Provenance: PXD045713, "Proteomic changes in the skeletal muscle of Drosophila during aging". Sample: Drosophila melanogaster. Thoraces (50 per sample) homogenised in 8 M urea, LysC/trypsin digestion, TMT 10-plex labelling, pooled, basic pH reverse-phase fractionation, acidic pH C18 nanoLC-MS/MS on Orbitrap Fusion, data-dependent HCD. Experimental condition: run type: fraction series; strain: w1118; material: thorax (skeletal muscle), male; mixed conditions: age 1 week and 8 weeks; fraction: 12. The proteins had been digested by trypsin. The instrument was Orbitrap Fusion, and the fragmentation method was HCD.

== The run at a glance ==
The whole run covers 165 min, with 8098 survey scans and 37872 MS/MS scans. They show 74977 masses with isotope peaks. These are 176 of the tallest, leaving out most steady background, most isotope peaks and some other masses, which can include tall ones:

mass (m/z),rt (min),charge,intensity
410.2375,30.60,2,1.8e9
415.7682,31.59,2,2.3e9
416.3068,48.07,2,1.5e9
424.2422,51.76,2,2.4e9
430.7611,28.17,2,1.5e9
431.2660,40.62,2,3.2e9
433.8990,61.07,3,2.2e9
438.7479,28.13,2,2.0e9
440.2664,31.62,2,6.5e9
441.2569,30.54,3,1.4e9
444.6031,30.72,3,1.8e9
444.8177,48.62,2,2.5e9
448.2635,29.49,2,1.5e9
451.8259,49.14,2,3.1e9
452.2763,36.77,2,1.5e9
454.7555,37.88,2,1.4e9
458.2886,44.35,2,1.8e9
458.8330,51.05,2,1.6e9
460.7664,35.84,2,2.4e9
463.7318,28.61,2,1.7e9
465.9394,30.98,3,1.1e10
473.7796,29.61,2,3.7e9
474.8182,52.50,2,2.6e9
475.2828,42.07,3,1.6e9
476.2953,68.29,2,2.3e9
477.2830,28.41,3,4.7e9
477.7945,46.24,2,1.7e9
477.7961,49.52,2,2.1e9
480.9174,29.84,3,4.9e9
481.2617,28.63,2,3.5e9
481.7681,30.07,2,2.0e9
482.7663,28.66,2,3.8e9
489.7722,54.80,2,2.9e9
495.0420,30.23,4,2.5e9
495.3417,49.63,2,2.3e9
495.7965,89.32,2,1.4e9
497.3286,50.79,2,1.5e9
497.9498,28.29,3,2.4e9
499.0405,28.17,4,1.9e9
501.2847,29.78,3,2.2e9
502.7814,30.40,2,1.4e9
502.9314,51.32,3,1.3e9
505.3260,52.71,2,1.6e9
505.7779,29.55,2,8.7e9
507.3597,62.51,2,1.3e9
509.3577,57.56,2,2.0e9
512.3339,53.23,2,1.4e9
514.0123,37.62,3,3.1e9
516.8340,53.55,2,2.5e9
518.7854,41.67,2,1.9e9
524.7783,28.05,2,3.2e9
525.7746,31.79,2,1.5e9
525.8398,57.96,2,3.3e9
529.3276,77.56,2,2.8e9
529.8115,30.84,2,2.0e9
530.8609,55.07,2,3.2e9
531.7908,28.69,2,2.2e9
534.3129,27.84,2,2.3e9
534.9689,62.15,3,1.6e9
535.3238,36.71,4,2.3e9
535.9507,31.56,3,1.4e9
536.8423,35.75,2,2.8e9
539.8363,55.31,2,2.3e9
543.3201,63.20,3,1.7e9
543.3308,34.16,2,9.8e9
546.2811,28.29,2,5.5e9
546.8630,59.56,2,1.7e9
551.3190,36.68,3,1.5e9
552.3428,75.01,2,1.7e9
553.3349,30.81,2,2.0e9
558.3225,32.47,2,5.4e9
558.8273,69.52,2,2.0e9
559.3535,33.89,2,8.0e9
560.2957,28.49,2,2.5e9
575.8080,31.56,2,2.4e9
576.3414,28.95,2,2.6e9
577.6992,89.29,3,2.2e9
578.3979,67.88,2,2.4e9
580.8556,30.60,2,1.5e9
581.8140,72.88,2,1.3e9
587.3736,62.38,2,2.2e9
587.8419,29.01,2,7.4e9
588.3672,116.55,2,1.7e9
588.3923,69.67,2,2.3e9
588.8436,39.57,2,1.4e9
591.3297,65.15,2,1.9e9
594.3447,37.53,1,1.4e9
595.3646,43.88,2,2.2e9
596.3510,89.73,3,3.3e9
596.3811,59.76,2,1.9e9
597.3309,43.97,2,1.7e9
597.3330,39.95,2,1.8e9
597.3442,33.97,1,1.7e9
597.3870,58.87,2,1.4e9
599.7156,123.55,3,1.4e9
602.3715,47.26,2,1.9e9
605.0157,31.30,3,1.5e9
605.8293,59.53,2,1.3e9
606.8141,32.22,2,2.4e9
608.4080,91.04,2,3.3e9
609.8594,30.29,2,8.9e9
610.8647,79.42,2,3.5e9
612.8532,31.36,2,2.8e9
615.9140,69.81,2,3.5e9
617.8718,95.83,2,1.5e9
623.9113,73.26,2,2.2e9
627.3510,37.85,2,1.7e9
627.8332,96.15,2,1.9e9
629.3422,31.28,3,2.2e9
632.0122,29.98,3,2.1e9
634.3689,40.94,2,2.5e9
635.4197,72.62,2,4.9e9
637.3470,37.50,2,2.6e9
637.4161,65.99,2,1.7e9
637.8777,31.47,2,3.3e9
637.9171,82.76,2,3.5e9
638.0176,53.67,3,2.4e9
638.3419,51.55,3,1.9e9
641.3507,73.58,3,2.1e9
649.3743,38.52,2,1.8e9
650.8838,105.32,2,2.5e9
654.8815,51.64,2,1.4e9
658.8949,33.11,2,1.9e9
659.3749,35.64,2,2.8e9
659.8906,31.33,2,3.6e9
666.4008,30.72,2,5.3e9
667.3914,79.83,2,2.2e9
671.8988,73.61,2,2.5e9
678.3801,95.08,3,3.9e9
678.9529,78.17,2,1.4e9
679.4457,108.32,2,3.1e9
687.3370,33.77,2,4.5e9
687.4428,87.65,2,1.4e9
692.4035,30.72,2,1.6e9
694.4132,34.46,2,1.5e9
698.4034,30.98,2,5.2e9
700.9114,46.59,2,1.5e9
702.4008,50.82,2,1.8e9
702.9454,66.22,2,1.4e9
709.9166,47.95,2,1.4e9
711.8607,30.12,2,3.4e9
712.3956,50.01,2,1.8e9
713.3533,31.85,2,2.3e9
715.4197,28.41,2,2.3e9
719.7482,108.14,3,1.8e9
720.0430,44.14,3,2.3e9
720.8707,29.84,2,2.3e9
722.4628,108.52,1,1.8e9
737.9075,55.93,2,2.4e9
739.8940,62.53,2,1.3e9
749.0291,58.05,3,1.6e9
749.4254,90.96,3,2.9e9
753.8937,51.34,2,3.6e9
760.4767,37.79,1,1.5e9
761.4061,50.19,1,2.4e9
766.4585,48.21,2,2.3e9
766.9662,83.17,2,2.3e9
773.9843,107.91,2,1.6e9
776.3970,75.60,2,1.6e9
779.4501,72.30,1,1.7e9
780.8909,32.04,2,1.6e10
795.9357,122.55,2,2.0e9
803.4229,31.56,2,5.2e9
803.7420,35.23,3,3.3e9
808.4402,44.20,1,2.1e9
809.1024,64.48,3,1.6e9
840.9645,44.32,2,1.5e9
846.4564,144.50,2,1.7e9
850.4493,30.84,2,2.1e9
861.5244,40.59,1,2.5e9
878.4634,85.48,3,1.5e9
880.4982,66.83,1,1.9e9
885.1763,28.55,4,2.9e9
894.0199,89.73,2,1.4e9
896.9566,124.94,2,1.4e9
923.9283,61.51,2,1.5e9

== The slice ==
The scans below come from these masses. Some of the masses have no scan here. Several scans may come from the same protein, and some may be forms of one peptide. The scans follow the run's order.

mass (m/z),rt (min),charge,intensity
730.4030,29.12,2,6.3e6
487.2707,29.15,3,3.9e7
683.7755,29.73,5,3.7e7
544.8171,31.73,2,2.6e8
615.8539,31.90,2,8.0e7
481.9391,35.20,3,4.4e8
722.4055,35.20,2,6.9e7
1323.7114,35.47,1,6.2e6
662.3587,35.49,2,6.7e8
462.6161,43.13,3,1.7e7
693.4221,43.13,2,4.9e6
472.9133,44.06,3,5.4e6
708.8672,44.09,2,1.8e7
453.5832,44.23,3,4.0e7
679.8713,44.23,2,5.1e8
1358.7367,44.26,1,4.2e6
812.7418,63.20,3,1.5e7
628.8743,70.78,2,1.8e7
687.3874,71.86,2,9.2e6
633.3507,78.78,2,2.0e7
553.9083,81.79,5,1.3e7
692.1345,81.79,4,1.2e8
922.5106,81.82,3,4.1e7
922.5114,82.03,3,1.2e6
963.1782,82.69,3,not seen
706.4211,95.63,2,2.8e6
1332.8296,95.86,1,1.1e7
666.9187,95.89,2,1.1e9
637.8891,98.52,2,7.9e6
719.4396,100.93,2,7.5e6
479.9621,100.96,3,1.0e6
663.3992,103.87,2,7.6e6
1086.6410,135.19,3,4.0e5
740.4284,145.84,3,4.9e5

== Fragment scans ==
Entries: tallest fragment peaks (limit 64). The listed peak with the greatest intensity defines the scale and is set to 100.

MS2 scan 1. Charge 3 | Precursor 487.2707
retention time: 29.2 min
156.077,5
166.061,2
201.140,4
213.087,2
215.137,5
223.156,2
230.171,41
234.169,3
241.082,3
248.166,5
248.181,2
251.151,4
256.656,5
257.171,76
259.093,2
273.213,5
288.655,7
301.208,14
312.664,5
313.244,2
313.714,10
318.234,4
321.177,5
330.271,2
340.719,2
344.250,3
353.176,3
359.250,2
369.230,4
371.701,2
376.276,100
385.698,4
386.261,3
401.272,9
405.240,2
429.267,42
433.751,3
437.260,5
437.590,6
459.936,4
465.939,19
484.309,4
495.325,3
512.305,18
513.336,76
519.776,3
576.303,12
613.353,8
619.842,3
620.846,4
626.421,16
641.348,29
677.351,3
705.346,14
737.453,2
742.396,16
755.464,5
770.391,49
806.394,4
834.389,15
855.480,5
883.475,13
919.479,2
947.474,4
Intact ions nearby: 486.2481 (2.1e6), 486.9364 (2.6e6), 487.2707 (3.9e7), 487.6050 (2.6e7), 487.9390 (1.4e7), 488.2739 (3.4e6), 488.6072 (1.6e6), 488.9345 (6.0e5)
Proposed peptide: [TMT6plex]-AQM[Oxidation]EELHK[TMT6plex] (almost certain, 99%)
Identified fragments:
223.16	int. LH-CO
230.17	tag ion
241.08	int. EE-H2O
251.15	int. LH
257.17	y2++
259.09	int. EE
273.21	a1+
301.21	b1+
313.71	y3++
359.25	y1-NH3+
369.23	y4-H2O++
376.28	y1+
401.27	a2+
429.27	b2+
433.75	y5-H2O++
465.94	prec-CH4SO+++
495.33	y2-H2O+
512.31	b3-CH4SO+
513.34	y2+
576.30	b3+
626.42	y3+
641.35	b4-CH4SO+
677.35	a4+
705.35	b4+
737.45	y4-H2O+
755.46	y4+
770.39	b5-CH4SO+
806.39	a5+
834.39	b5+
883.48	b6-CH4SO+
919.48	a6+
947.47	b6+

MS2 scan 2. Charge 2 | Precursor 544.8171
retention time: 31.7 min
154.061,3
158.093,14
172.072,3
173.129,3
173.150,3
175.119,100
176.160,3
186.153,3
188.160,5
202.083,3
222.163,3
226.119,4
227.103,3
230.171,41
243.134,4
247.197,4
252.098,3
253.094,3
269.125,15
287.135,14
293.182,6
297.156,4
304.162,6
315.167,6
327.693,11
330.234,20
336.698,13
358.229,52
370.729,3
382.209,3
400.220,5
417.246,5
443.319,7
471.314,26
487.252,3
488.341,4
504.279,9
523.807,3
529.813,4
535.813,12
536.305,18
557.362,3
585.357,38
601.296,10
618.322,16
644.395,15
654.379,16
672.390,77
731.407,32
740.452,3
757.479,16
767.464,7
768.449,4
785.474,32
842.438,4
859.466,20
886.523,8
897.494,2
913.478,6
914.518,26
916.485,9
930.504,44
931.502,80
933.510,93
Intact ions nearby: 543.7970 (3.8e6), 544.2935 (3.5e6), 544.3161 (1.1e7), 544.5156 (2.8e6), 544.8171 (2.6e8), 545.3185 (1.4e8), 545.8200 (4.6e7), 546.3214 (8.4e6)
Proposed peptide: [TMT6plex]-QINSLER (about even, 50%) or [TMT6plex]-QLNSLER (about even, 50%)
These differ only by I and L, which have the same mass.
Identified fragments, assuming the first:
158.09	y1-NH3+
175.12	y1+
202.08	int. NS
230.17	tag ion
243.13	int. LE
287.14	y2-NH3+
297.16	int. INS-H2O
304.16	y2+
315.17	int. INS
330.23	a1+
358.23	b1+
400.22	y3-NH3+
417.25	y3+
443.32	a2+
471.31	b2+
487.25	y4-NH3+
504.28	y4+
535.81	prec-H2O++
536.31	prec-NH3++
557.36	a3+
585.36	b3+
601.30	y5-NH3+
618.32	y5+
644.40	a4+
654.38	b4-H2O+
672.39	b4+
731.41	y6+
757.48	a5+
767.46	b5-H2O+
768.45	b5-NH3+
785.47	b5+
886.52	a6+
897.49	b6-NH3+
914.52	b6+

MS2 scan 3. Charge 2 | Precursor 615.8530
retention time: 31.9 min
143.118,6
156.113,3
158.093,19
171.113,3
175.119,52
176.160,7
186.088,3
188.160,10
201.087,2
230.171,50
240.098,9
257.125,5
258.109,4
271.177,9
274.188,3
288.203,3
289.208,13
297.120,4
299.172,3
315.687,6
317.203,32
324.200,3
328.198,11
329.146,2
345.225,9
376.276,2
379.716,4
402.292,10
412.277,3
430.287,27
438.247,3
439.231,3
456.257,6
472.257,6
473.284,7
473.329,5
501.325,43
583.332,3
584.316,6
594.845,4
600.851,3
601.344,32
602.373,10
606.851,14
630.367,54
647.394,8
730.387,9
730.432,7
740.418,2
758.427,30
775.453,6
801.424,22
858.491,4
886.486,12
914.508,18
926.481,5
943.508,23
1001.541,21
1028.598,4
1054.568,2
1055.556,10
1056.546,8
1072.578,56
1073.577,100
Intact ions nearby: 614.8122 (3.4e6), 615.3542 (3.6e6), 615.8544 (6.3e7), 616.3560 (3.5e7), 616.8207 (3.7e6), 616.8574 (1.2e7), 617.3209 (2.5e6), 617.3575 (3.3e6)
Proposed peptide: [TMT6plex]-SLAEQQGLR (almost certain, 99%)
Identified fragments:
143.12	int. GL-CO
158.09	y1-NH3+
171.11	int. GL
175.12	y1+
186.09	int. QG
201.09	int. AE
230.17	tag ion
240.10	int. EQ-H2O
257.13	int. QQ
258.11	int. EQ
271.18	y2-NH3+
288.20	y2+
289.21	a1+
299.17	int. QGL
317.20	b1+
328.20	y3-NH3+
329.15	int. AEQ
345.23	y3+
402.29	a2+
412.28	b2-H2O+
430.29	b2+
456.26	y4-NH3+
473.28	y4+
473.33	a3+
501.33	b3+
584.32	y5-NH3+
601.34	y5+
602.37	a4+
606.85	prec-H2O++
630.37	b4+
730.39	y6+
730.43	a5+
740.42	b5-H2O+
758.43	b5+
801.42	y7+
858.49	a6+
886.49	b6+
914.51	y8+
926.48	b7-NH3+
943.51	b7+

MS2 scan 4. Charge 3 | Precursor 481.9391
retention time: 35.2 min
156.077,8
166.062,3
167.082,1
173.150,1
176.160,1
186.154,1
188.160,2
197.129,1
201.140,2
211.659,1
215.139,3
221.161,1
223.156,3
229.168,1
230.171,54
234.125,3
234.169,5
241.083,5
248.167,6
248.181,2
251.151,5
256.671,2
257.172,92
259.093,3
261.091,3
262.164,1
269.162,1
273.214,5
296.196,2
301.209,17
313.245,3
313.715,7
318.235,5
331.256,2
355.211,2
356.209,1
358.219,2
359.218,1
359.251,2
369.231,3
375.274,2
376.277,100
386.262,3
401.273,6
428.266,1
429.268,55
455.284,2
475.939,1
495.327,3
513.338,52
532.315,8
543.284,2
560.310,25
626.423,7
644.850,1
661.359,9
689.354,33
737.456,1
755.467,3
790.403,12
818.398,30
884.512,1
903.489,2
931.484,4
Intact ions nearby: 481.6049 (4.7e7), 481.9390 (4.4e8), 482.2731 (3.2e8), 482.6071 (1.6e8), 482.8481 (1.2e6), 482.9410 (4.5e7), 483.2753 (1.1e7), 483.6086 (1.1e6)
Relative to scan 1, this peptide measures about 15.99 Da lighter. Shared peaks include that scan's b1+, b2+, y1+, y2+, y2++, y3+, y3++ and y4+. Moved by the same mass: that scan's b3+ to 560.31, b4+ to 689.35, b5+ to 818.40, b6+ to 931.48.
Proposed peptide: [TMT6plex]-AQMEELHK[TMT6plex] (almost certain, 99%)
Identified fragments:
223.16	int. LH-CO
230.17	tag ion
241.08	int. EE-H2O
251.15	int. LH
257.17	y2++
259.09	int. EE
261.09	int. ME
273.21	a1+
301.21	b1+
313.72	y3++
359.25	y1-NH3+
369.23	y4-H2O++
376.28	y1+
401.27	a2+
429.27	b2+
475.94	prec-H2O+++
495.33	y2-H2O+
513.34	y2+
532.32	a3+
543.28	b3-NH3+
560.31	b3+
626.42	y3+
661.36	a4+
689.35	b4+
737.46	y4-H2O+
755.47	y4+
790.40	a5+
818.40	b5+
884.51	y5+
903.49	a6+
931.48	b6+

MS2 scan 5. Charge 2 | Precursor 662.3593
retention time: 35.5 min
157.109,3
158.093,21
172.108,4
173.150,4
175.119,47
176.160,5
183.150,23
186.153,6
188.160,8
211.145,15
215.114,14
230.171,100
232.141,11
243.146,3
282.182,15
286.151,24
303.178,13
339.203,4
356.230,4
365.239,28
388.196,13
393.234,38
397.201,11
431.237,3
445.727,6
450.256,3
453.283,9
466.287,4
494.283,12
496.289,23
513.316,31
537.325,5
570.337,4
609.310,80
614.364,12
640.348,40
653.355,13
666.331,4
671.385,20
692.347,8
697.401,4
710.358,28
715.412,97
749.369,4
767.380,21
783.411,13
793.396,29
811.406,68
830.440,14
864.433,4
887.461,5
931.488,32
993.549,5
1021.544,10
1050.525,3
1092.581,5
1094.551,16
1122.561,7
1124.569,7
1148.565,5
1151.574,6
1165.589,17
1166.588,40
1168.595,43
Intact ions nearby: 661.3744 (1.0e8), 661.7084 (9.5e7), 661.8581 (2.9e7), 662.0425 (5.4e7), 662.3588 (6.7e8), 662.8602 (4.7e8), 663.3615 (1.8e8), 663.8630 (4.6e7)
Proposed peptide: [TMT6plex]-YTDTTPIAGR (almost certain, 99%)
Identified fragments:
157.11	y1-H2O+
158.09	y1-NH3+
175.12	y1+
183.15	int. PI-CO
211.15	int. PI
215.11	y2-NH3+
230.17	tag ion
232.14	y2+
282.18	int. PIA
286.15	y3-NH3+
303.18	y3+
339.20	int. PIAG
365.24	a1+
393.23	b1+
466.29	a2+
494.28	b2+
496.29	y5-NH3+
513.32	y5+
609.31	b3+
614.36	y6+
653.36	prec-H2O++
692.35	b4-H2O+
697.40	y7-H2O+
710.36	b4+
715.41	y7+
783.41	a5+
793.40	b5-H2O+
811.41	b5+
830.44	y8+
931.49	y9+
993.55	a7+
1021.54	b7+
1092.58	b8+

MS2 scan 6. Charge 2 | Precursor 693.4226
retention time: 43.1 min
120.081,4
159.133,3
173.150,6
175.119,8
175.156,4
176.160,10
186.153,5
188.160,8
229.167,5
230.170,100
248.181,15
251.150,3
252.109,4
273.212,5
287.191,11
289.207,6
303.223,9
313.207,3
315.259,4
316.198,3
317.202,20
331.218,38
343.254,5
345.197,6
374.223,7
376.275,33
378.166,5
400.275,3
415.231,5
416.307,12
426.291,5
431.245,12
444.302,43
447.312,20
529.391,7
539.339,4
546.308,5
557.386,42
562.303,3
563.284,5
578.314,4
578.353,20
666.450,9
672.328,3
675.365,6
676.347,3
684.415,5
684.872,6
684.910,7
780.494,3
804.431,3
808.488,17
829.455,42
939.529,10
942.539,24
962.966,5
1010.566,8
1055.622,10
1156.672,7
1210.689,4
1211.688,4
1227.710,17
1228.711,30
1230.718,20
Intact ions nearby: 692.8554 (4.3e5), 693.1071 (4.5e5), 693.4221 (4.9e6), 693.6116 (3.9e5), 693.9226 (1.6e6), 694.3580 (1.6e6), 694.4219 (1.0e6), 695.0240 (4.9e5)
Proposed peptide: [TMT6plex]-TILHNMAK[TMT6plex] (almost certain, 99%)
Identified fragments:
230.17	tag ion
251.15	int. LH
252.11	int. HN
303.22	a1+
331.22	b1+
376.28	y1+
415.23	y5++
416.31	a2+
426.29	b2-H2O+
444.30	b2+
447.31	y2+
529.39	a3+
557.39	b3+
578.35	y3+
675.37	y4-NH3+
684.42	prec-H2O++
684.91	prec-NH3++
780.49	a5+
808.49	b5+
829.46	y5+
939.53	b6+
942.54	y6+
1010.57	b7+
1055.62	y7+

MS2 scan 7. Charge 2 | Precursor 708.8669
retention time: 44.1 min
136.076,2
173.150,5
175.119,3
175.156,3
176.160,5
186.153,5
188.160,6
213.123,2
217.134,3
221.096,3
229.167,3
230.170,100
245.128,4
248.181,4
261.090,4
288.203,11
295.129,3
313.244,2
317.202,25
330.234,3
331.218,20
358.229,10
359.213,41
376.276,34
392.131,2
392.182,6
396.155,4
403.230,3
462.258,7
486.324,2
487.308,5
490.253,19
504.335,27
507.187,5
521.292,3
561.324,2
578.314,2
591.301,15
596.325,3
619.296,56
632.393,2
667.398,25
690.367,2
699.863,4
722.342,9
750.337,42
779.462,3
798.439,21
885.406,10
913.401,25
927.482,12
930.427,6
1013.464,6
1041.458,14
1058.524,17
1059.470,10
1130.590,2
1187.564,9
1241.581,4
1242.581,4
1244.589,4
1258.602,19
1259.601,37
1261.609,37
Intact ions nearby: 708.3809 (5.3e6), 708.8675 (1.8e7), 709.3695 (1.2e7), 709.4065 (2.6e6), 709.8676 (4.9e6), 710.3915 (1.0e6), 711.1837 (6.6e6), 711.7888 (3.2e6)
Proposed peptide: [TMT6plex]-EMEMYQK[TMT6plex] (almost certain, 99%)
Identified fragments:
136.08	Imm-Y
230.17	tag ion
261.09	int. ME
331.22	a1+
359.21	b1+
376.28	y1+
392.13	int. MEM
462.26	a2+
486.32	y2-H2O+
487.31	y2-NH3+
490.25	b2+
504.34	y2+
591.30	a3+
619.30	b3+
667.40	y3+
699.86	prec-H2O++
722.34	a4+
750.34	b4+
798.44	y4+
885.41	a5+
913.40	b5+
927.48	y5+
1013.46	a6+
1041.46	b6+
1058.52	y6+

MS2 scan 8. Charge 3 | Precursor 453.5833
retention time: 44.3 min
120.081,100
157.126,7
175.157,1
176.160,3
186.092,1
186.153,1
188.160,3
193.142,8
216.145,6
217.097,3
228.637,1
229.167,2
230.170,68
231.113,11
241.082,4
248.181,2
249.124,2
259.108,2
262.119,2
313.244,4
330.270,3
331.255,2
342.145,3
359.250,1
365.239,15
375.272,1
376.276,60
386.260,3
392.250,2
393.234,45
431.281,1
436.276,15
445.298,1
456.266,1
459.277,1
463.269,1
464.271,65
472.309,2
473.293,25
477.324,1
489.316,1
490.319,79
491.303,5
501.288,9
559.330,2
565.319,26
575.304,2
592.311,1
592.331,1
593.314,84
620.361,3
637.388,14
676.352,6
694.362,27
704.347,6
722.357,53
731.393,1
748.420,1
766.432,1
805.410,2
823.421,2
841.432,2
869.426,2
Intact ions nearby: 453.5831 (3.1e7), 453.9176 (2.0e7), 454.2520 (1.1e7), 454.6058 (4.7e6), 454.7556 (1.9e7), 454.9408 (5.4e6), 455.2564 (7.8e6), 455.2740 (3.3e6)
Proposed peptide: [TMT6plex]-YAEEFNK[TMT6plex] (almost certain, 99%)
Identified fragments:
120.08	Imm-F
230.17	tag ion
262.12	int. FN
359.25	y1-NH3+
365.24	a1+
376.28	y1+
393.23	b1+
436.28	a2+
464.27	b2+
472.31	y2-H2O+
473.29	y2-NH3+
490.32	y2+
565.32	a3+
575.30	b3-H2O+
593.31	b3+
620.36	y3-NH3+
637.39	y3+
694.36	a4+
704.35	b4-H2O+
722.36	b4+
748.42	y4-H2O+
766.43	y4+
841.43	a5+
869.43	b5+

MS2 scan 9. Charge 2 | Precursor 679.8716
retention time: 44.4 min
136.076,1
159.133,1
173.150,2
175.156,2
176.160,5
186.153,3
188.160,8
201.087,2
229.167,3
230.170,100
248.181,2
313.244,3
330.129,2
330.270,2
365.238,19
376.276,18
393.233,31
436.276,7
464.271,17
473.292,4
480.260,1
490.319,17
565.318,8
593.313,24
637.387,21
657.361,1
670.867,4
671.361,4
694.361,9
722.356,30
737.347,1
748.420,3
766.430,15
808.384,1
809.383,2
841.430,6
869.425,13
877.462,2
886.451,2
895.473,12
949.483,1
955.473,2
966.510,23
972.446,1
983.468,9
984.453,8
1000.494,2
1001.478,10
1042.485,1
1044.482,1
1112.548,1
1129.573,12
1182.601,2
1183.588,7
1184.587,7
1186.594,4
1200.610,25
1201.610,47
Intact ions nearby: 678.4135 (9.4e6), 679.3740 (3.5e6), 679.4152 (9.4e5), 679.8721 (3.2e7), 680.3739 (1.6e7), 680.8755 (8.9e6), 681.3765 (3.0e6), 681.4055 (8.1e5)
Same neutral mass as scan 8, at another charge and at about the same time. The peaks in common include that scan's b2+, b3+, b4+, b5+, y1+, y2+, y3+ and y4+.
Proposed peptide: [TMT6plex]-YAEEFNK[TMT6plex] (almost certain, 99%)
Identified fragments:
136.08	Imm-Y
201.09	int. AE
230.17	tag ion
330.13	int. AEE
365.24	a1+
376.28	y1+
393.23	b1+
436.28	a2+
464.27	b2+
473.29	y2-NH3+
490.32	y2+
565.32	a3+
593.31	b3+
637.39	y3+
670.87	prec-H2O++
671.36	prec-NH3++
694.36	a4+
722.36	b4+
748.42	y4-H2O+
766.43	y4+
841.43	a5+
869.43	b5+
877.46	y5-H2O+
895.47	y5+
949.48	y6-NH3+
955.47	a6+
966.51	y6+
983.47	b6+

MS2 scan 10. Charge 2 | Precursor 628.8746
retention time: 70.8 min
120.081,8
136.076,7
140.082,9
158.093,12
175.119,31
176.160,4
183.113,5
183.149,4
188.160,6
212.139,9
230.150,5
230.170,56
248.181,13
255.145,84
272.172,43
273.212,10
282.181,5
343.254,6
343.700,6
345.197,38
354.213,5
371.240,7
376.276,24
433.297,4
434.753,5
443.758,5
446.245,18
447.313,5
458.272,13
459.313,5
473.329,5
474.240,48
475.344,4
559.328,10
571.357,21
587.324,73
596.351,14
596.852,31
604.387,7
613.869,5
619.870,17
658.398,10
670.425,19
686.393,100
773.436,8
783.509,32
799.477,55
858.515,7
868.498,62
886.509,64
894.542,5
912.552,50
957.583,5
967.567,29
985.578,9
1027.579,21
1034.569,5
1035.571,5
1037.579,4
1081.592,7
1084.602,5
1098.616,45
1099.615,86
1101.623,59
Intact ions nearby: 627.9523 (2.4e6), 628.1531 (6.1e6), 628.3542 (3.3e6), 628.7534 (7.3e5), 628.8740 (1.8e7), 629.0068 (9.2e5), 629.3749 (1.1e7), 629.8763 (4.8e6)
Proposed peptide: [TMT6plex]-DELVLSVPR (almost certain, 99%)
Identified fragments:
158.09	y1-NH3+
175.12	y1+
230.17	tag ion
255.15	y2-NH3+
272.17	y2+
345.20	b1+
354.21	y3-NH3+
371.24	y3+
446.25	a2+
458.27	y4+
474.24	b2+
559.33	a3+
571.36	y5+
587.32	b3+
619.87	prec-H2O++
658.40	a4+
670.43	y6+
686.39	b4+
783.51	y7+
799.48	b5+
858.52	a6+
868.50	b6-H2O+
886.51	b6+
894.54	y8-H2O+
912.55	y8+
957.58	a7+
967.57	b7-H2O+
985.58	b7+

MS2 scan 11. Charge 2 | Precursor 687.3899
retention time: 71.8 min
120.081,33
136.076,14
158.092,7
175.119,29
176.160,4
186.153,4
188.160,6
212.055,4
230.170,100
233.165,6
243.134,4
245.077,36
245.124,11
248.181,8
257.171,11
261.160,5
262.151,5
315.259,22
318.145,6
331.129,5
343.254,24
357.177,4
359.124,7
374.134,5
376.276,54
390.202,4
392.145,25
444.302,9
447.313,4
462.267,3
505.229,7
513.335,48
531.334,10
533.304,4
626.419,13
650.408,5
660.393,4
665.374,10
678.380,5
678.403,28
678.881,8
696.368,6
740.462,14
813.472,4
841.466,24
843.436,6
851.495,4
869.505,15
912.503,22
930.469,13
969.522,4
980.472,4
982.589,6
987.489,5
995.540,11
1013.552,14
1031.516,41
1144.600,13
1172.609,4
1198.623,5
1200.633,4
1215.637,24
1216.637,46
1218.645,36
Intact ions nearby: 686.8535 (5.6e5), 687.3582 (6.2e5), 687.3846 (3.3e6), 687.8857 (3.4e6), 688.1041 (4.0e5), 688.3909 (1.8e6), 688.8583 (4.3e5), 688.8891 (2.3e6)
Proposed peptide: [TMT6plex]-ITSFYATVSR (highly likely, 90%)
Identified fragments:
120.08	Imm-F
136.08	Imm-Y
158.09	y1-NH3+
175.12	y1+
230.17	tag ion
245.12	y2-NH3+
262.15	y2+
315.26	a1+
343.25	b1+
444.30	b2+
462.27	y4+
531.33	b3+
533.30	y5+
650.41	a4+
660.39	b4-H2O+
678.38	prec-H2O++
678.40	b4+
678.88	prec-H2O++ isotope
696.37	y6+
813.47	a5+
841.47	b5+
843.44	y7+
912.50	b6+
930.47	y8+
995.54	b7-H2O+
1013.55	b7+
1031.52	y9+

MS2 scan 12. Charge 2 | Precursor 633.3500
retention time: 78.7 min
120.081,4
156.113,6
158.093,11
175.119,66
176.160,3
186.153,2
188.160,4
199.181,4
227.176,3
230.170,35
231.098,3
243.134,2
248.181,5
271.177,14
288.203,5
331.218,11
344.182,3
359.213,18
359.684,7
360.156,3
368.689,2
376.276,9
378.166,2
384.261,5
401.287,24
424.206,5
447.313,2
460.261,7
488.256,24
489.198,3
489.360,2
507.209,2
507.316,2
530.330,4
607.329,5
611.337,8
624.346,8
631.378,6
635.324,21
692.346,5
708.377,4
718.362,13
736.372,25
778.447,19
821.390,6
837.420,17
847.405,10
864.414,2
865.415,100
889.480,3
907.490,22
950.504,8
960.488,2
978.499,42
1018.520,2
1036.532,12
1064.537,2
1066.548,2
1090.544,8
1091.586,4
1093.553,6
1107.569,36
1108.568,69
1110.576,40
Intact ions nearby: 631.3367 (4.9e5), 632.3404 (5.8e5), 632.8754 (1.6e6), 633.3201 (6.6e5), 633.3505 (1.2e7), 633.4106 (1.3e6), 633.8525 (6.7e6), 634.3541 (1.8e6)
Proposed peptide: [TMT6plex]-EEFTELLR (almost certain, 99%)
Identified fragments:
120.08	Imm-F
158.09	y1-NH3+
175.12	y1+
199.18	int. LL-CO
227.18	int. LL
230.17	tag ion
231.10	int. TE
243.13	int. EL
271.18	y2-NH3+
288.20	y2+
331.22	a1+
344.18	int. TEL
359.21	b1+
360.16	int. EFT-H2O
378.17	int. EFT
384.26	y3-NH3+
401.29	y3+
460.26	a2+
488.26	b2+
507.21	int. EFTE
530.33	y4+
607.33	a3+
624.35	prec-H2O++
631.38	y5+
635.32	b3+
708.38	a4+
718.36	b4-H2O+
736.37	b4+
778.45	y6+
837.42	a5+
847.41	b5-H2O+
865.42	b5+
889.48	y7-H2O+
907.49	y7+
950.50	a6+
960.49	b6-H2O+
978.50	b6+
1091.59	b7+

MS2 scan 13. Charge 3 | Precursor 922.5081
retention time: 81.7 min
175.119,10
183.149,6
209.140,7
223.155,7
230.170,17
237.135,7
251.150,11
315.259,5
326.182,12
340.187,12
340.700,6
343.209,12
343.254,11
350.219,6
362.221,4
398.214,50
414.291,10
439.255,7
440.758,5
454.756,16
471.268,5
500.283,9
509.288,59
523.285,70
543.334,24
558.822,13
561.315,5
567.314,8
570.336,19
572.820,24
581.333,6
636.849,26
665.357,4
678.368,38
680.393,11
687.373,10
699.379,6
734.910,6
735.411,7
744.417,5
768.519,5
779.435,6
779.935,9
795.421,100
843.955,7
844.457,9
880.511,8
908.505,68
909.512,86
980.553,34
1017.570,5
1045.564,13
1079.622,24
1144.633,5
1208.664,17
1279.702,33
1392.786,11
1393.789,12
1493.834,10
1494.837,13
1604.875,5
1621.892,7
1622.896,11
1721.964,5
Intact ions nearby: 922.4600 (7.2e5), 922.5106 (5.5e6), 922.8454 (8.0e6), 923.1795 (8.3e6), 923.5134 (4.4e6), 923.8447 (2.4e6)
Proposed peptide: [TMT6plex]-LAEHDLHVQTIAEVAPIEVQPAR (almost certain, 99%)
Identified fragments:
175.12	y1+
209.14	int. HV-CO
223.16	int. LH-CO
230.17	tag ion
237.14	int. HV
251.15	int. LH
315.26	a1+
326.18	y3-NH3+
340.19	int. PIE
340.70	b4++
343.21	y3+
343.25	b1+
350.22	int. LHV
398.21	b5++
414.29	b2+
439.26	int. PIEV
454.76	b6++
471.27	y4+
523.29	b7++
543.33	b3+
567.31	int. PIEVQ
570.34	y5+
572.82	b8++
636.85	b9++
678.37	b10-H2O++
680.39	b4+
687.37	b10++
699.38	y6+
734.91	b11-H2O++
735.41	b11-H2O++ isotope
779.44	b12++
779.94	b12++ isotope
795.42	b5+
843.96	b13++
844.46	b13++ isotope
880.51	a6+
908.51	b6+
909.51	y8+
980.55	y9+
1017.57	a7+
1045.56	b7+
1079.62	y10+
1144.63	b8+
1208.66	y11+
1279.70	y12+
1392.79	y13+
1393.79	y13+ isotope
1493.83	y14+
1494.84	y14+ isotope
1604.88	y15-NH3+
1621.89	y15+
1622.90	y15+ isotope

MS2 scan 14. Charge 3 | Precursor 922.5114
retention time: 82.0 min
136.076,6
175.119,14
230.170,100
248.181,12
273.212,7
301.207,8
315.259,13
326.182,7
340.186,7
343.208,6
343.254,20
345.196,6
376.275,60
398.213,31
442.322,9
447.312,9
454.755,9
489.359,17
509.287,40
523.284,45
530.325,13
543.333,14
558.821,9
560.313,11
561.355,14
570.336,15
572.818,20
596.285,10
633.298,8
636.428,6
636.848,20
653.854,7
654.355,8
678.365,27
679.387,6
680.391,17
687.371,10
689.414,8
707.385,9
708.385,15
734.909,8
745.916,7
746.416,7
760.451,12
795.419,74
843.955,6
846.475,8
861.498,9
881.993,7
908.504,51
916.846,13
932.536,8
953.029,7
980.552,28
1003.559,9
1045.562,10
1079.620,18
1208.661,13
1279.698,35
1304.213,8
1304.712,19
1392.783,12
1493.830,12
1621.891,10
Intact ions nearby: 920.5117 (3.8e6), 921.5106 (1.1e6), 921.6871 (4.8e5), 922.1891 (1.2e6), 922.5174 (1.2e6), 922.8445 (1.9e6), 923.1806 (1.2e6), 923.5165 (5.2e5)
The same precursor as scan 13 and at about the same time. The peaks in common include scan 13's y5+, y9+, y10+, y11+, y12+, y13+, y14+ and y15+.
Proposed peptide: [TMT6plex]-LAEHDLHVQTIAEVAPIEVQPAR (almost certain, 99%)
Identified fragments:
175.12	y1+
230.17	tag ion
315.26	a1+
326.18	y3-NH3+
340.19	int. PIE
343.21	y3+
343.25	b1+
398.21	b5++
454.76	b6++
523.28	b7++
543.33	b3+
570.34	y5+
572.82	b8++
636.85	b9++
678.37	b10-H2O++
680.39	b4+
687.37	b10++
734.91	b11-H2O++
795.42	b5+
843.96	b13++
908.50	b6+
980.55	y9+
1045.56	b7+
1079.62	y10+
1208.66	y11+
1279.70	y12+
1392.78	y13+
1493.83	y14+
1621.89	y15+

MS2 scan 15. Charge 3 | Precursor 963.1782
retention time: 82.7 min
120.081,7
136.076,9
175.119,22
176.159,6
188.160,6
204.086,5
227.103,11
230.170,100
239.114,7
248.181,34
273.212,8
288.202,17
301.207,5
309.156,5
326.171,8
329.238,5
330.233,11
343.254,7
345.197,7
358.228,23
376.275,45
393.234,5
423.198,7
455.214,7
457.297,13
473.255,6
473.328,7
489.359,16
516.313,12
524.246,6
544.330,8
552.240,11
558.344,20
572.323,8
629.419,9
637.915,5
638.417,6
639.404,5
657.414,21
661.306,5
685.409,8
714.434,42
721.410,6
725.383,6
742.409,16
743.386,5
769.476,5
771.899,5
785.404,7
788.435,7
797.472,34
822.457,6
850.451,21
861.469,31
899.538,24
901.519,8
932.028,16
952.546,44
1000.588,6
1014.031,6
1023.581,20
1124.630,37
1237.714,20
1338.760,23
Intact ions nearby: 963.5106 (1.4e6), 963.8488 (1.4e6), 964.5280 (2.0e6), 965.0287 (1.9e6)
Proposed peptide: [TMT6plex]-QVTVGM[Oxidation]PPNNEHTITAPLPEVELR (almost certain, 99%)
Identified fragments:
175.12	y1+
227.10	int. PE
230.17	tag ion
239.11	int. HT
288.20	y2+
309.16	int. PPN
326.17	int. PEV
330.23	a1+
358.23	b1+
423.20	int. PPNN
455.21	int. PEVE
457.30	b2+
516.31	y4+
552.24	int. PPNNE
558.34	b3+
629.42	a4+
639.40	b4-H2O+
657.41	b4+
714.43	b5+
725.38	y6-NH3+
742.41	y6+
797.47	b6-CH4SO+
861.47	b6+
952.55	y8+
1014.03	y18++
1023.58	y9+
1124.63	y10+
1237.71	y11+
1338.76	y12+

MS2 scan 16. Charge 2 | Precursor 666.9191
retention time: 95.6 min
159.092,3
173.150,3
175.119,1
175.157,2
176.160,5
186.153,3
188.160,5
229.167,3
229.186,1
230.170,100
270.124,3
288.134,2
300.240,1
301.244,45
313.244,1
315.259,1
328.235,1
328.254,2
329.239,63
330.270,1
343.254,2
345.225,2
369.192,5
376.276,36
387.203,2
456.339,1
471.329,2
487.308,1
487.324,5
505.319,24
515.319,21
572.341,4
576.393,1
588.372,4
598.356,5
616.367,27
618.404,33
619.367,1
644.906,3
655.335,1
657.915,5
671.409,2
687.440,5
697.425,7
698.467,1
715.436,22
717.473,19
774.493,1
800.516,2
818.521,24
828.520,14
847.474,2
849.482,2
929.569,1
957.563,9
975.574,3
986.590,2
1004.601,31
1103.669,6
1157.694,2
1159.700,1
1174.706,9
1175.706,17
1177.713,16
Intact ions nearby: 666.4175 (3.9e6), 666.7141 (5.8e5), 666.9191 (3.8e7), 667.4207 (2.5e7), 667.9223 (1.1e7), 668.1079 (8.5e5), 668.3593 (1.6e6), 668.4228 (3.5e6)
Proposed peptide: [TMT6plex]-VWTVLEK[TMT6plex] (almost certain, 99%)
Identified fragments:
159.09	Imm-W
230.17	tag ion
270.12	int. WT-H2O
288.13	int. WT
301.24	a1+
329.24	b1+
369.19	int. WTV-H2O
376.28	y1+
387.20	int. WTV
487.31	y2-H2O+
487.32	a2+
505.32	y2+
515.32	b2+
588.37	a3+
598.36	b3-H2O+
616.37	b3+
618.40	y3+
657.92	prec-H2O++
687.44	a4+
697.43	b4-H2O+
715.44	b4+
717.47	y4+
800.52	y5-H2O+
818.52	y5+
828.52	b5+
929.57	a6+
957.56	b6+
986.59	y6-H2O+
1004.60	y6+

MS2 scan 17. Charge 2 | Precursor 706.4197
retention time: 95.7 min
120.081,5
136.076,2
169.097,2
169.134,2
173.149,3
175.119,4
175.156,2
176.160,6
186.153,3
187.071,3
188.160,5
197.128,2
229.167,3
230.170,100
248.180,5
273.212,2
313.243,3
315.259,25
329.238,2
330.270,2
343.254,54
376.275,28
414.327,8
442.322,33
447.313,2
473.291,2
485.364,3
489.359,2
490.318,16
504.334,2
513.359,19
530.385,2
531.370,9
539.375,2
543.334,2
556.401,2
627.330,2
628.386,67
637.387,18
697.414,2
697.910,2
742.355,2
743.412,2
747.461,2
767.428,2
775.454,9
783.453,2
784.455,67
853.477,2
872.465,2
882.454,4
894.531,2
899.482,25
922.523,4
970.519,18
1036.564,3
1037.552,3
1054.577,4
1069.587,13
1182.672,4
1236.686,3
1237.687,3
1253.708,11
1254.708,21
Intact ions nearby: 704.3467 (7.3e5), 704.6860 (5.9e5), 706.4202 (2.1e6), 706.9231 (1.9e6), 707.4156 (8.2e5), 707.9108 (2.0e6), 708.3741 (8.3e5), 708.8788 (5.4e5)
Proposed peptide: [TMT6plex]-LVADFFNK[TMT6plex] (almost certain, 99%)
Identified fragments:
120.08	Imm-F
187.07	int. AD
230.17	tag ion
315.26	a1+
343.25	b1+
376.28	y1+
414.33	a2+
442.32	b2+
473.29	y2-NH3+
485.36	a3+
490.32	y2+
513.36	b3+
628.39	b4+
637.39	y3+
697.41	prec-H2O++
697.91	prec-NH3++
747.46	a5+
767.43	y4-NH3+
775.45	b5+
784.46	y4+
882.45	y5-NH3+
894.53	a6+
899.48	y5+
922.52	b6+
970.52	y6+
1036.56	b7+
1069.59	y7+

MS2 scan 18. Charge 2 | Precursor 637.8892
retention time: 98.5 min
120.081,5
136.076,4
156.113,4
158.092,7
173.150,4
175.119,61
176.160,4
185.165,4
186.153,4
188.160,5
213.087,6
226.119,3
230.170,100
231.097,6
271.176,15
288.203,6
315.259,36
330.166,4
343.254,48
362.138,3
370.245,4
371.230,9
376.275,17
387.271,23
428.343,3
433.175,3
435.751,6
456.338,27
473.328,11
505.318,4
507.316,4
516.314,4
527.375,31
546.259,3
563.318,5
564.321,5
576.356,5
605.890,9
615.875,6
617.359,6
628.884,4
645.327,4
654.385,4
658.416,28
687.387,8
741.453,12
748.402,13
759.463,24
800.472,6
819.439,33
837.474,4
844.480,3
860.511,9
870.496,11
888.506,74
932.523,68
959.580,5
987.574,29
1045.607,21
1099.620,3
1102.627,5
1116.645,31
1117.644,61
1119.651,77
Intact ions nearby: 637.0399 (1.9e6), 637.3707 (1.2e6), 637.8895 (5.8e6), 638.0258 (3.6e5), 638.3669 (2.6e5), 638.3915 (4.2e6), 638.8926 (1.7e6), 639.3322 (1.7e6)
Proposed peptide: [TMT6plex]-ILAMTEVIR (almost certain, 99%)
Identified fragments:
158.09	y1-NH3+
175.12	y1+
213.09	int. TE-H2O
230.17	tag ion
231.10	int. TE
271.18	y2-NH3+
288.20	y2+
315.26	a1+
330.17	int. TEV
343.25	b1+
362.14	int. MTE
370.25	y3-NH3+
387.27	y3+
428.34	a2+
433.18	int. AMTE
456.34	b2+
516.31	y4+
527.38	b3+
617.36	y5+
628.88	prec-H2O++
658.42	b4+
741.45	b5-H2O+
748.40	y6+
759.46	b5+
819.44	y7+
860.51	a6+
870.50	b6-H2O+
888.51	b6+
932.52	y8+
959.58	a7+
987.57	b7+

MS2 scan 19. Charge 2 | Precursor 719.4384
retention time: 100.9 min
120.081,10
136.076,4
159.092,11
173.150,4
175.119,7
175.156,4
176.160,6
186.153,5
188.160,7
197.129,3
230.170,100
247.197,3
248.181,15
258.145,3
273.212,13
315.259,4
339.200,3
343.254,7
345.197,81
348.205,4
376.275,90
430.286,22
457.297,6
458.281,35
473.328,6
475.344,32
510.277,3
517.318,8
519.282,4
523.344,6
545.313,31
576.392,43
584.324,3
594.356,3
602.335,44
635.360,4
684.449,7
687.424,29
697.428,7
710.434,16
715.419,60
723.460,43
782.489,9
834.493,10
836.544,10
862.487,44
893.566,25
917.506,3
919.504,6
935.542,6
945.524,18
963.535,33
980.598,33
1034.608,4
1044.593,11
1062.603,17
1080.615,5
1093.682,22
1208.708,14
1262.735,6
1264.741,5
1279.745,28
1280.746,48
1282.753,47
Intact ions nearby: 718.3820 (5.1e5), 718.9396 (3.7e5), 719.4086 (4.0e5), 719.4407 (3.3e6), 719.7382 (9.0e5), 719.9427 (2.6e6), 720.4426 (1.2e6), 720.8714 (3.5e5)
Proposed peptide: [TMT6plex]-DLSGLFTVK[TMT6plex] (almost certain, 99%)
Identified fragments:
120.08	Imm-F
230.17	tag ion
258.15	int. LSG
345.20	b1+
376.28	y1+
430.29	a2+
458.28	b2+
475.34	y2+
517.32	a3+
545.31	b3+
576.39	y3+
584.32	b4-H2O+
602.34	b4+
687.42	a5+
710.43	prec-H2O++
715.42	b5+
723.46	y4+
834.49	a6+
836.54	y5+
862.49	b6+
893.57	y6+
935.54	a7+
945.52	b7-H2O+
963.54	b7+
980.60	y7+
1034.61	a8+
1044.59	b8-H2O+
1062.60	b8+
1093.68	y8+

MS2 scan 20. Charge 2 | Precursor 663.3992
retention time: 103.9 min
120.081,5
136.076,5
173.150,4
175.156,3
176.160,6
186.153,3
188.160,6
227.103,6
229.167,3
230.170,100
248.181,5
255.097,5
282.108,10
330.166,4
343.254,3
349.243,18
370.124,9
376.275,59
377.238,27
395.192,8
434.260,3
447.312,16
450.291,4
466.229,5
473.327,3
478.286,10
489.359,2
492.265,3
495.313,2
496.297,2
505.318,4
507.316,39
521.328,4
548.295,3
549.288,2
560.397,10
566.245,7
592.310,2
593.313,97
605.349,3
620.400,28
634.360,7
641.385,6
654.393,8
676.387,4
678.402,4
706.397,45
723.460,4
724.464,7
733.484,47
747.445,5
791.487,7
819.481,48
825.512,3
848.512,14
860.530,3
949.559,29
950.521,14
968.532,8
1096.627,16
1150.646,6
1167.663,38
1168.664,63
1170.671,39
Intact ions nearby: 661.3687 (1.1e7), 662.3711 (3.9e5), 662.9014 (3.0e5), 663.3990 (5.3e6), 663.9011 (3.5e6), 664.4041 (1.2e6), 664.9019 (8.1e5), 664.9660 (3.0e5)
Proposed peptide: [TMT6plex]-FTDLLMK[TMT6plex] (almost certain, 99%)
Identified fragments:
120.08	Imm-F
230.17	tag ion
330.17	int. TDL
349.24	a1+
376.28	y1+
377.24	b1+
450.29	a2+
478.29	b2+
507.32	y2+
593.31	b3+
620.40	y3+
654.39	prec-H2O++
678.40	a4+
706.40	b4+
733.48	y4+
791.49	a5+
819.48	b5+
848.51	y5+
949.56	y6+
950.52	b6+

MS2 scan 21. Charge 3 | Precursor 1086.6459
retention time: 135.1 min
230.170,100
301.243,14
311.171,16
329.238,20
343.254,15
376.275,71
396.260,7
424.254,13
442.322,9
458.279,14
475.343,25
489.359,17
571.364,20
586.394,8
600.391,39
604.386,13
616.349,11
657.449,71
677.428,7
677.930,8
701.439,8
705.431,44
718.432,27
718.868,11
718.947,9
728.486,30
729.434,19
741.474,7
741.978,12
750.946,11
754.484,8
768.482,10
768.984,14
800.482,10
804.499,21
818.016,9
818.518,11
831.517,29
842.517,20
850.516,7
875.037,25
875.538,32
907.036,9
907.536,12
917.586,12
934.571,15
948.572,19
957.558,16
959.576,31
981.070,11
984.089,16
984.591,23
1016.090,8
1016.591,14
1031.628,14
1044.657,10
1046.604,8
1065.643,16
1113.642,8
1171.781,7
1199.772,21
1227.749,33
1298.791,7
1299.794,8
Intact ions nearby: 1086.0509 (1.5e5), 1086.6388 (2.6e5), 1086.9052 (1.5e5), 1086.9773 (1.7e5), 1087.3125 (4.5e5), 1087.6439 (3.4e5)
Proposed peptide: [TMT6plex]-VETGLLK[TMT6plex]PGM[Oxidation]VVNFAPVNLVTEVK[TMT6plex] (almost certain, 99%)
Identified fragments:
230.17	tag ion
301.24	a1+
311.17	int. PVN
329.24	b1+
376.28	y1+
424.25	int. PVNL
458.28	b2+
475.34	y2+
600.39	b7++
604.39	y3+
616.35	b4+
677.43	b9++
677.93	b9++ isotope
701.44	a5+
705.43	y4+
729.43	b5+
750.95	b10++
800.48	b11++
804.50	y5+
842.52	b6+
907.04	b13++
907.54	b13++ isotope
917.59	y6+
1016.09	b15++
1016.59	b15++ isotope
1031.63	y7+
1171.78	a7+
1199.77	b7+
1227.75	y9+
1298.79	y10+
1299.79	y10+ isotope

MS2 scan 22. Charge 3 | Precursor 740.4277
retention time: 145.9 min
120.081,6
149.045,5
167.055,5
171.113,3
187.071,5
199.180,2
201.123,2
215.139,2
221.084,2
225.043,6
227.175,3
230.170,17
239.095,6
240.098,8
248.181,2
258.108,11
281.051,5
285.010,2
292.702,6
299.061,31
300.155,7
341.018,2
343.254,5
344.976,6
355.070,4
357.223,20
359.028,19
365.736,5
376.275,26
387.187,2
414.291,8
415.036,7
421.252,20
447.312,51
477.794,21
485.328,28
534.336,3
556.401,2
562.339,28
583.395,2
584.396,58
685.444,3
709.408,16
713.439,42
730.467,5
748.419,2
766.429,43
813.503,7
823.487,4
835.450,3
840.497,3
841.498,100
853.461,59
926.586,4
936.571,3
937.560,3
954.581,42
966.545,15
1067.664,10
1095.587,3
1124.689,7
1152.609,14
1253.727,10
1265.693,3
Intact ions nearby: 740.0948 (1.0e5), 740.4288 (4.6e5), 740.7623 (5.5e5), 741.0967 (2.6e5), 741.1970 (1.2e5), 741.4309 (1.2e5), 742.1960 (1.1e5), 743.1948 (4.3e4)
Proposed peptide: [TMT6plex]-LAAVEQLLGEISGFDAK[TMT6plex] (almost certain, 99%)
Identified fragments:
120.08	Imm-F
171.11	int. AV
187.07	int. GE
199.18	int. LL-CO
201.12	int. IS
227.18	int. LL
230.17	tag ion
240.10	int. EQ-H2O
258.11	int. EQ
300.16	int. AVE
343.25	b1+
376.28	y1+
387.19	int. GEIS
414.29	b2+
447.31	y2+
485.33	b3+
556.40	a4+
562.34	y3+
584.40	b4+
685.44	a5+
709.41	y4+
713.44	b5+
748.42	y5-H2O+
766.43	y5+
813.50	a6+
823.49	b6-H2O+
835.45	y6-H2O+
841.50	b6+
853.46	y6+
926.59	a7+
936.57	b7-H2O+
937.56	b7-NH3+
954.58	b7+
966.55	y7+
1067.66	b8+
1095.59	y8+
1124.69	b9+
1152.61	y9+
1253.73	b10+
1265.69	y10+

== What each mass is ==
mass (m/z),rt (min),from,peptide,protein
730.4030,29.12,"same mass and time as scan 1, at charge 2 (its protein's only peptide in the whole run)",[TMT6plex]-AQM[Oxidation]EELHK[TMT6plex],mge (rests on one peptide)
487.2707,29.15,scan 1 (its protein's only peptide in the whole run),[TMT6plex]-AQM[Oxidation]EELHK[TMT6plex],mge (rests on one peptide)
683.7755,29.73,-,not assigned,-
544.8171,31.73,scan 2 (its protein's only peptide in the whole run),[TMT6plex]-QINSLER (I or L uncertain),peptidyl-tRNA hydrolase (Q9VG06) (rests on one peptide)
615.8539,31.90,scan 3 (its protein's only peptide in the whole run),[TMT6plex]-SLAEQQGLR,Protein CNPPD1 (Q7PLT1) (rests on one peptide)
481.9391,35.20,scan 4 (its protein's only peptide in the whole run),[TMT6plex]-AQMEELHK[TMT6plex],mge (rests on one peptide)
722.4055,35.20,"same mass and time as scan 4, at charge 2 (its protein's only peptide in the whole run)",[TMT6plex]-AQMEELHK[TMT6plex],mge (rests on one peptide)
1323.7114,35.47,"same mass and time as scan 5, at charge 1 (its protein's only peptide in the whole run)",[TMT6plex]-YTDTTPIAGR,sta (rests on one peptide)
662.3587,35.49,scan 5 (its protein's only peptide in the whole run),[TMT6plex]-YTDTTPIAGR,sta (rests on one peptide)
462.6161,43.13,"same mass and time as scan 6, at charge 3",[TMT6plex]-TILHNMAK[TMT6plex],msps
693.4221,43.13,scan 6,[TMT6plex]-TILHNMAK[TMT6plex],msps
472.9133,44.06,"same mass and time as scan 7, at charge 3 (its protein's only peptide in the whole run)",[TMT6plex]-EMEMYQK[TMT6plex],FI23918p1 (Q9VGJ7) (rests on one peptide)
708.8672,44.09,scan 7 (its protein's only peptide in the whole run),[TMT6plex]-EMEMYQK[TMT6plex],FI23918p1 (Q9VGJ7) (rests on one peptide)
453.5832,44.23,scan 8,[TMT6plex]-YAEEFNK[TMT6plex],SD22712p (Q8MRU8)
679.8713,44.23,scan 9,[TMT6plex]-YAEEFNK[TMT6plex],SD22712p (Q8MRU8)
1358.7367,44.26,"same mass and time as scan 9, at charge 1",[TMT6plex]-YAEEFNK[TMT6plex],SD22712p (Q8MRU8)
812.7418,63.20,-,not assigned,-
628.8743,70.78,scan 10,[TMT6plex]-DELVLSVPR,Setd3
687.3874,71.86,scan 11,[TMT6plex]-ITSFYATVSR,Setd3
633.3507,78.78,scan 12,[TMT6plex]-EEFTELLR,msps
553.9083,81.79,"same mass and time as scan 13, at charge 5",[TMT6plex]-LAEHDLHVQTIAEVAPIEVQPAR,CG7766
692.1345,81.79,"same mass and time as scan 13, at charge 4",[TMT6plex]-LAEHDLHVQTIAEVAPIEVQPAR,CG7766
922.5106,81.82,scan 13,[TMT6plex]-LAEHDLHVQTIAEVAPIEVQPAR,CG7766
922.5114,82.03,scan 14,[TMT6plex]-LAEHDLHVQTIAEVAPIEVQPAR,CG7766
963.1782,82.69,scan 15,[TMT6plex]-QVTVGM[Oxidation]PPNNEHTITAPLPEVELR,CG7766
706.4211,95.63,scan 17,[TMT6plex]-LVADFFNK[TMT6plex],SD22712p (Q8MRU8)
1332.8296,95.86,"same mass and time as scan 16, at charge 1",[TMT6plex]-VWTVLEK[TMT6plex],CG7766
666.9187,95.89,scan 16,[TMT6plex]-VWTVLEK[TMT6plex],CG7766
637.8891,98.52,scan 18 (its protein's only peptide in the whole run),[TMT6plex]-ILAMTEVIR,Pka-C3 (rests on one peptide)
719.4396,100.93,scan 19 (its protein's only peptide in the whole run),[TMT6plex]-DLSGLFTVK[TMT6plex],Cpsf160 (rests on one peptide)
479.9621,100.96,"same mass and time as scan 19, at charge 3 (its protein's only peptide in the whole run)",[TMT6plex]-DLSGLFTVK[TMT6plex],Cpsf160 (rests on one peptide)
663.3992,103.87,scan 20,[TMT6plex]-FTDLLMK[TMT6plex],msps
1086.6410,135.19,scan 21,[TMT6plex]-VETGLLK[TMT6plex]PGM[Oxidation]VVNFAPVNLVTEVK[TMT6plex],eEF1alpha2
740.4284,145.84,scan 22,[TMT6plex]-LAAVEQLLGEISGFDAK[TMT6plex],msps

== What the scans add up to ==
- Scans 6, 12, 20 and 22: 4 peptides of Protein mini spindles (msps, Q9VEZ3). These scans cover residues 610-626, 1176-1183, 1755-1761 and 1812-1819 of its 2042 residues.
- Scans 8, 9 and 17: 2 peptides of SD22712p (CG5377, Q8MRU8). These scans cover residues 262-276 of its 278 residues.
- Scans 10 and 11: 2 peptides of Actin-histidine N-methyltransferase (Setd3, Q9W3U1). These scans cover residues 156-164 and 334-343 of its 537 residues.
- Scans 13, 14, 15 and 16: 3 peptides of Probable phosphorylase b kinase regulatory subunit alpha (CG7766, Q9W391). These scans cover residues 455-477, 896-919 and 1078-1084 of its 1247 residues.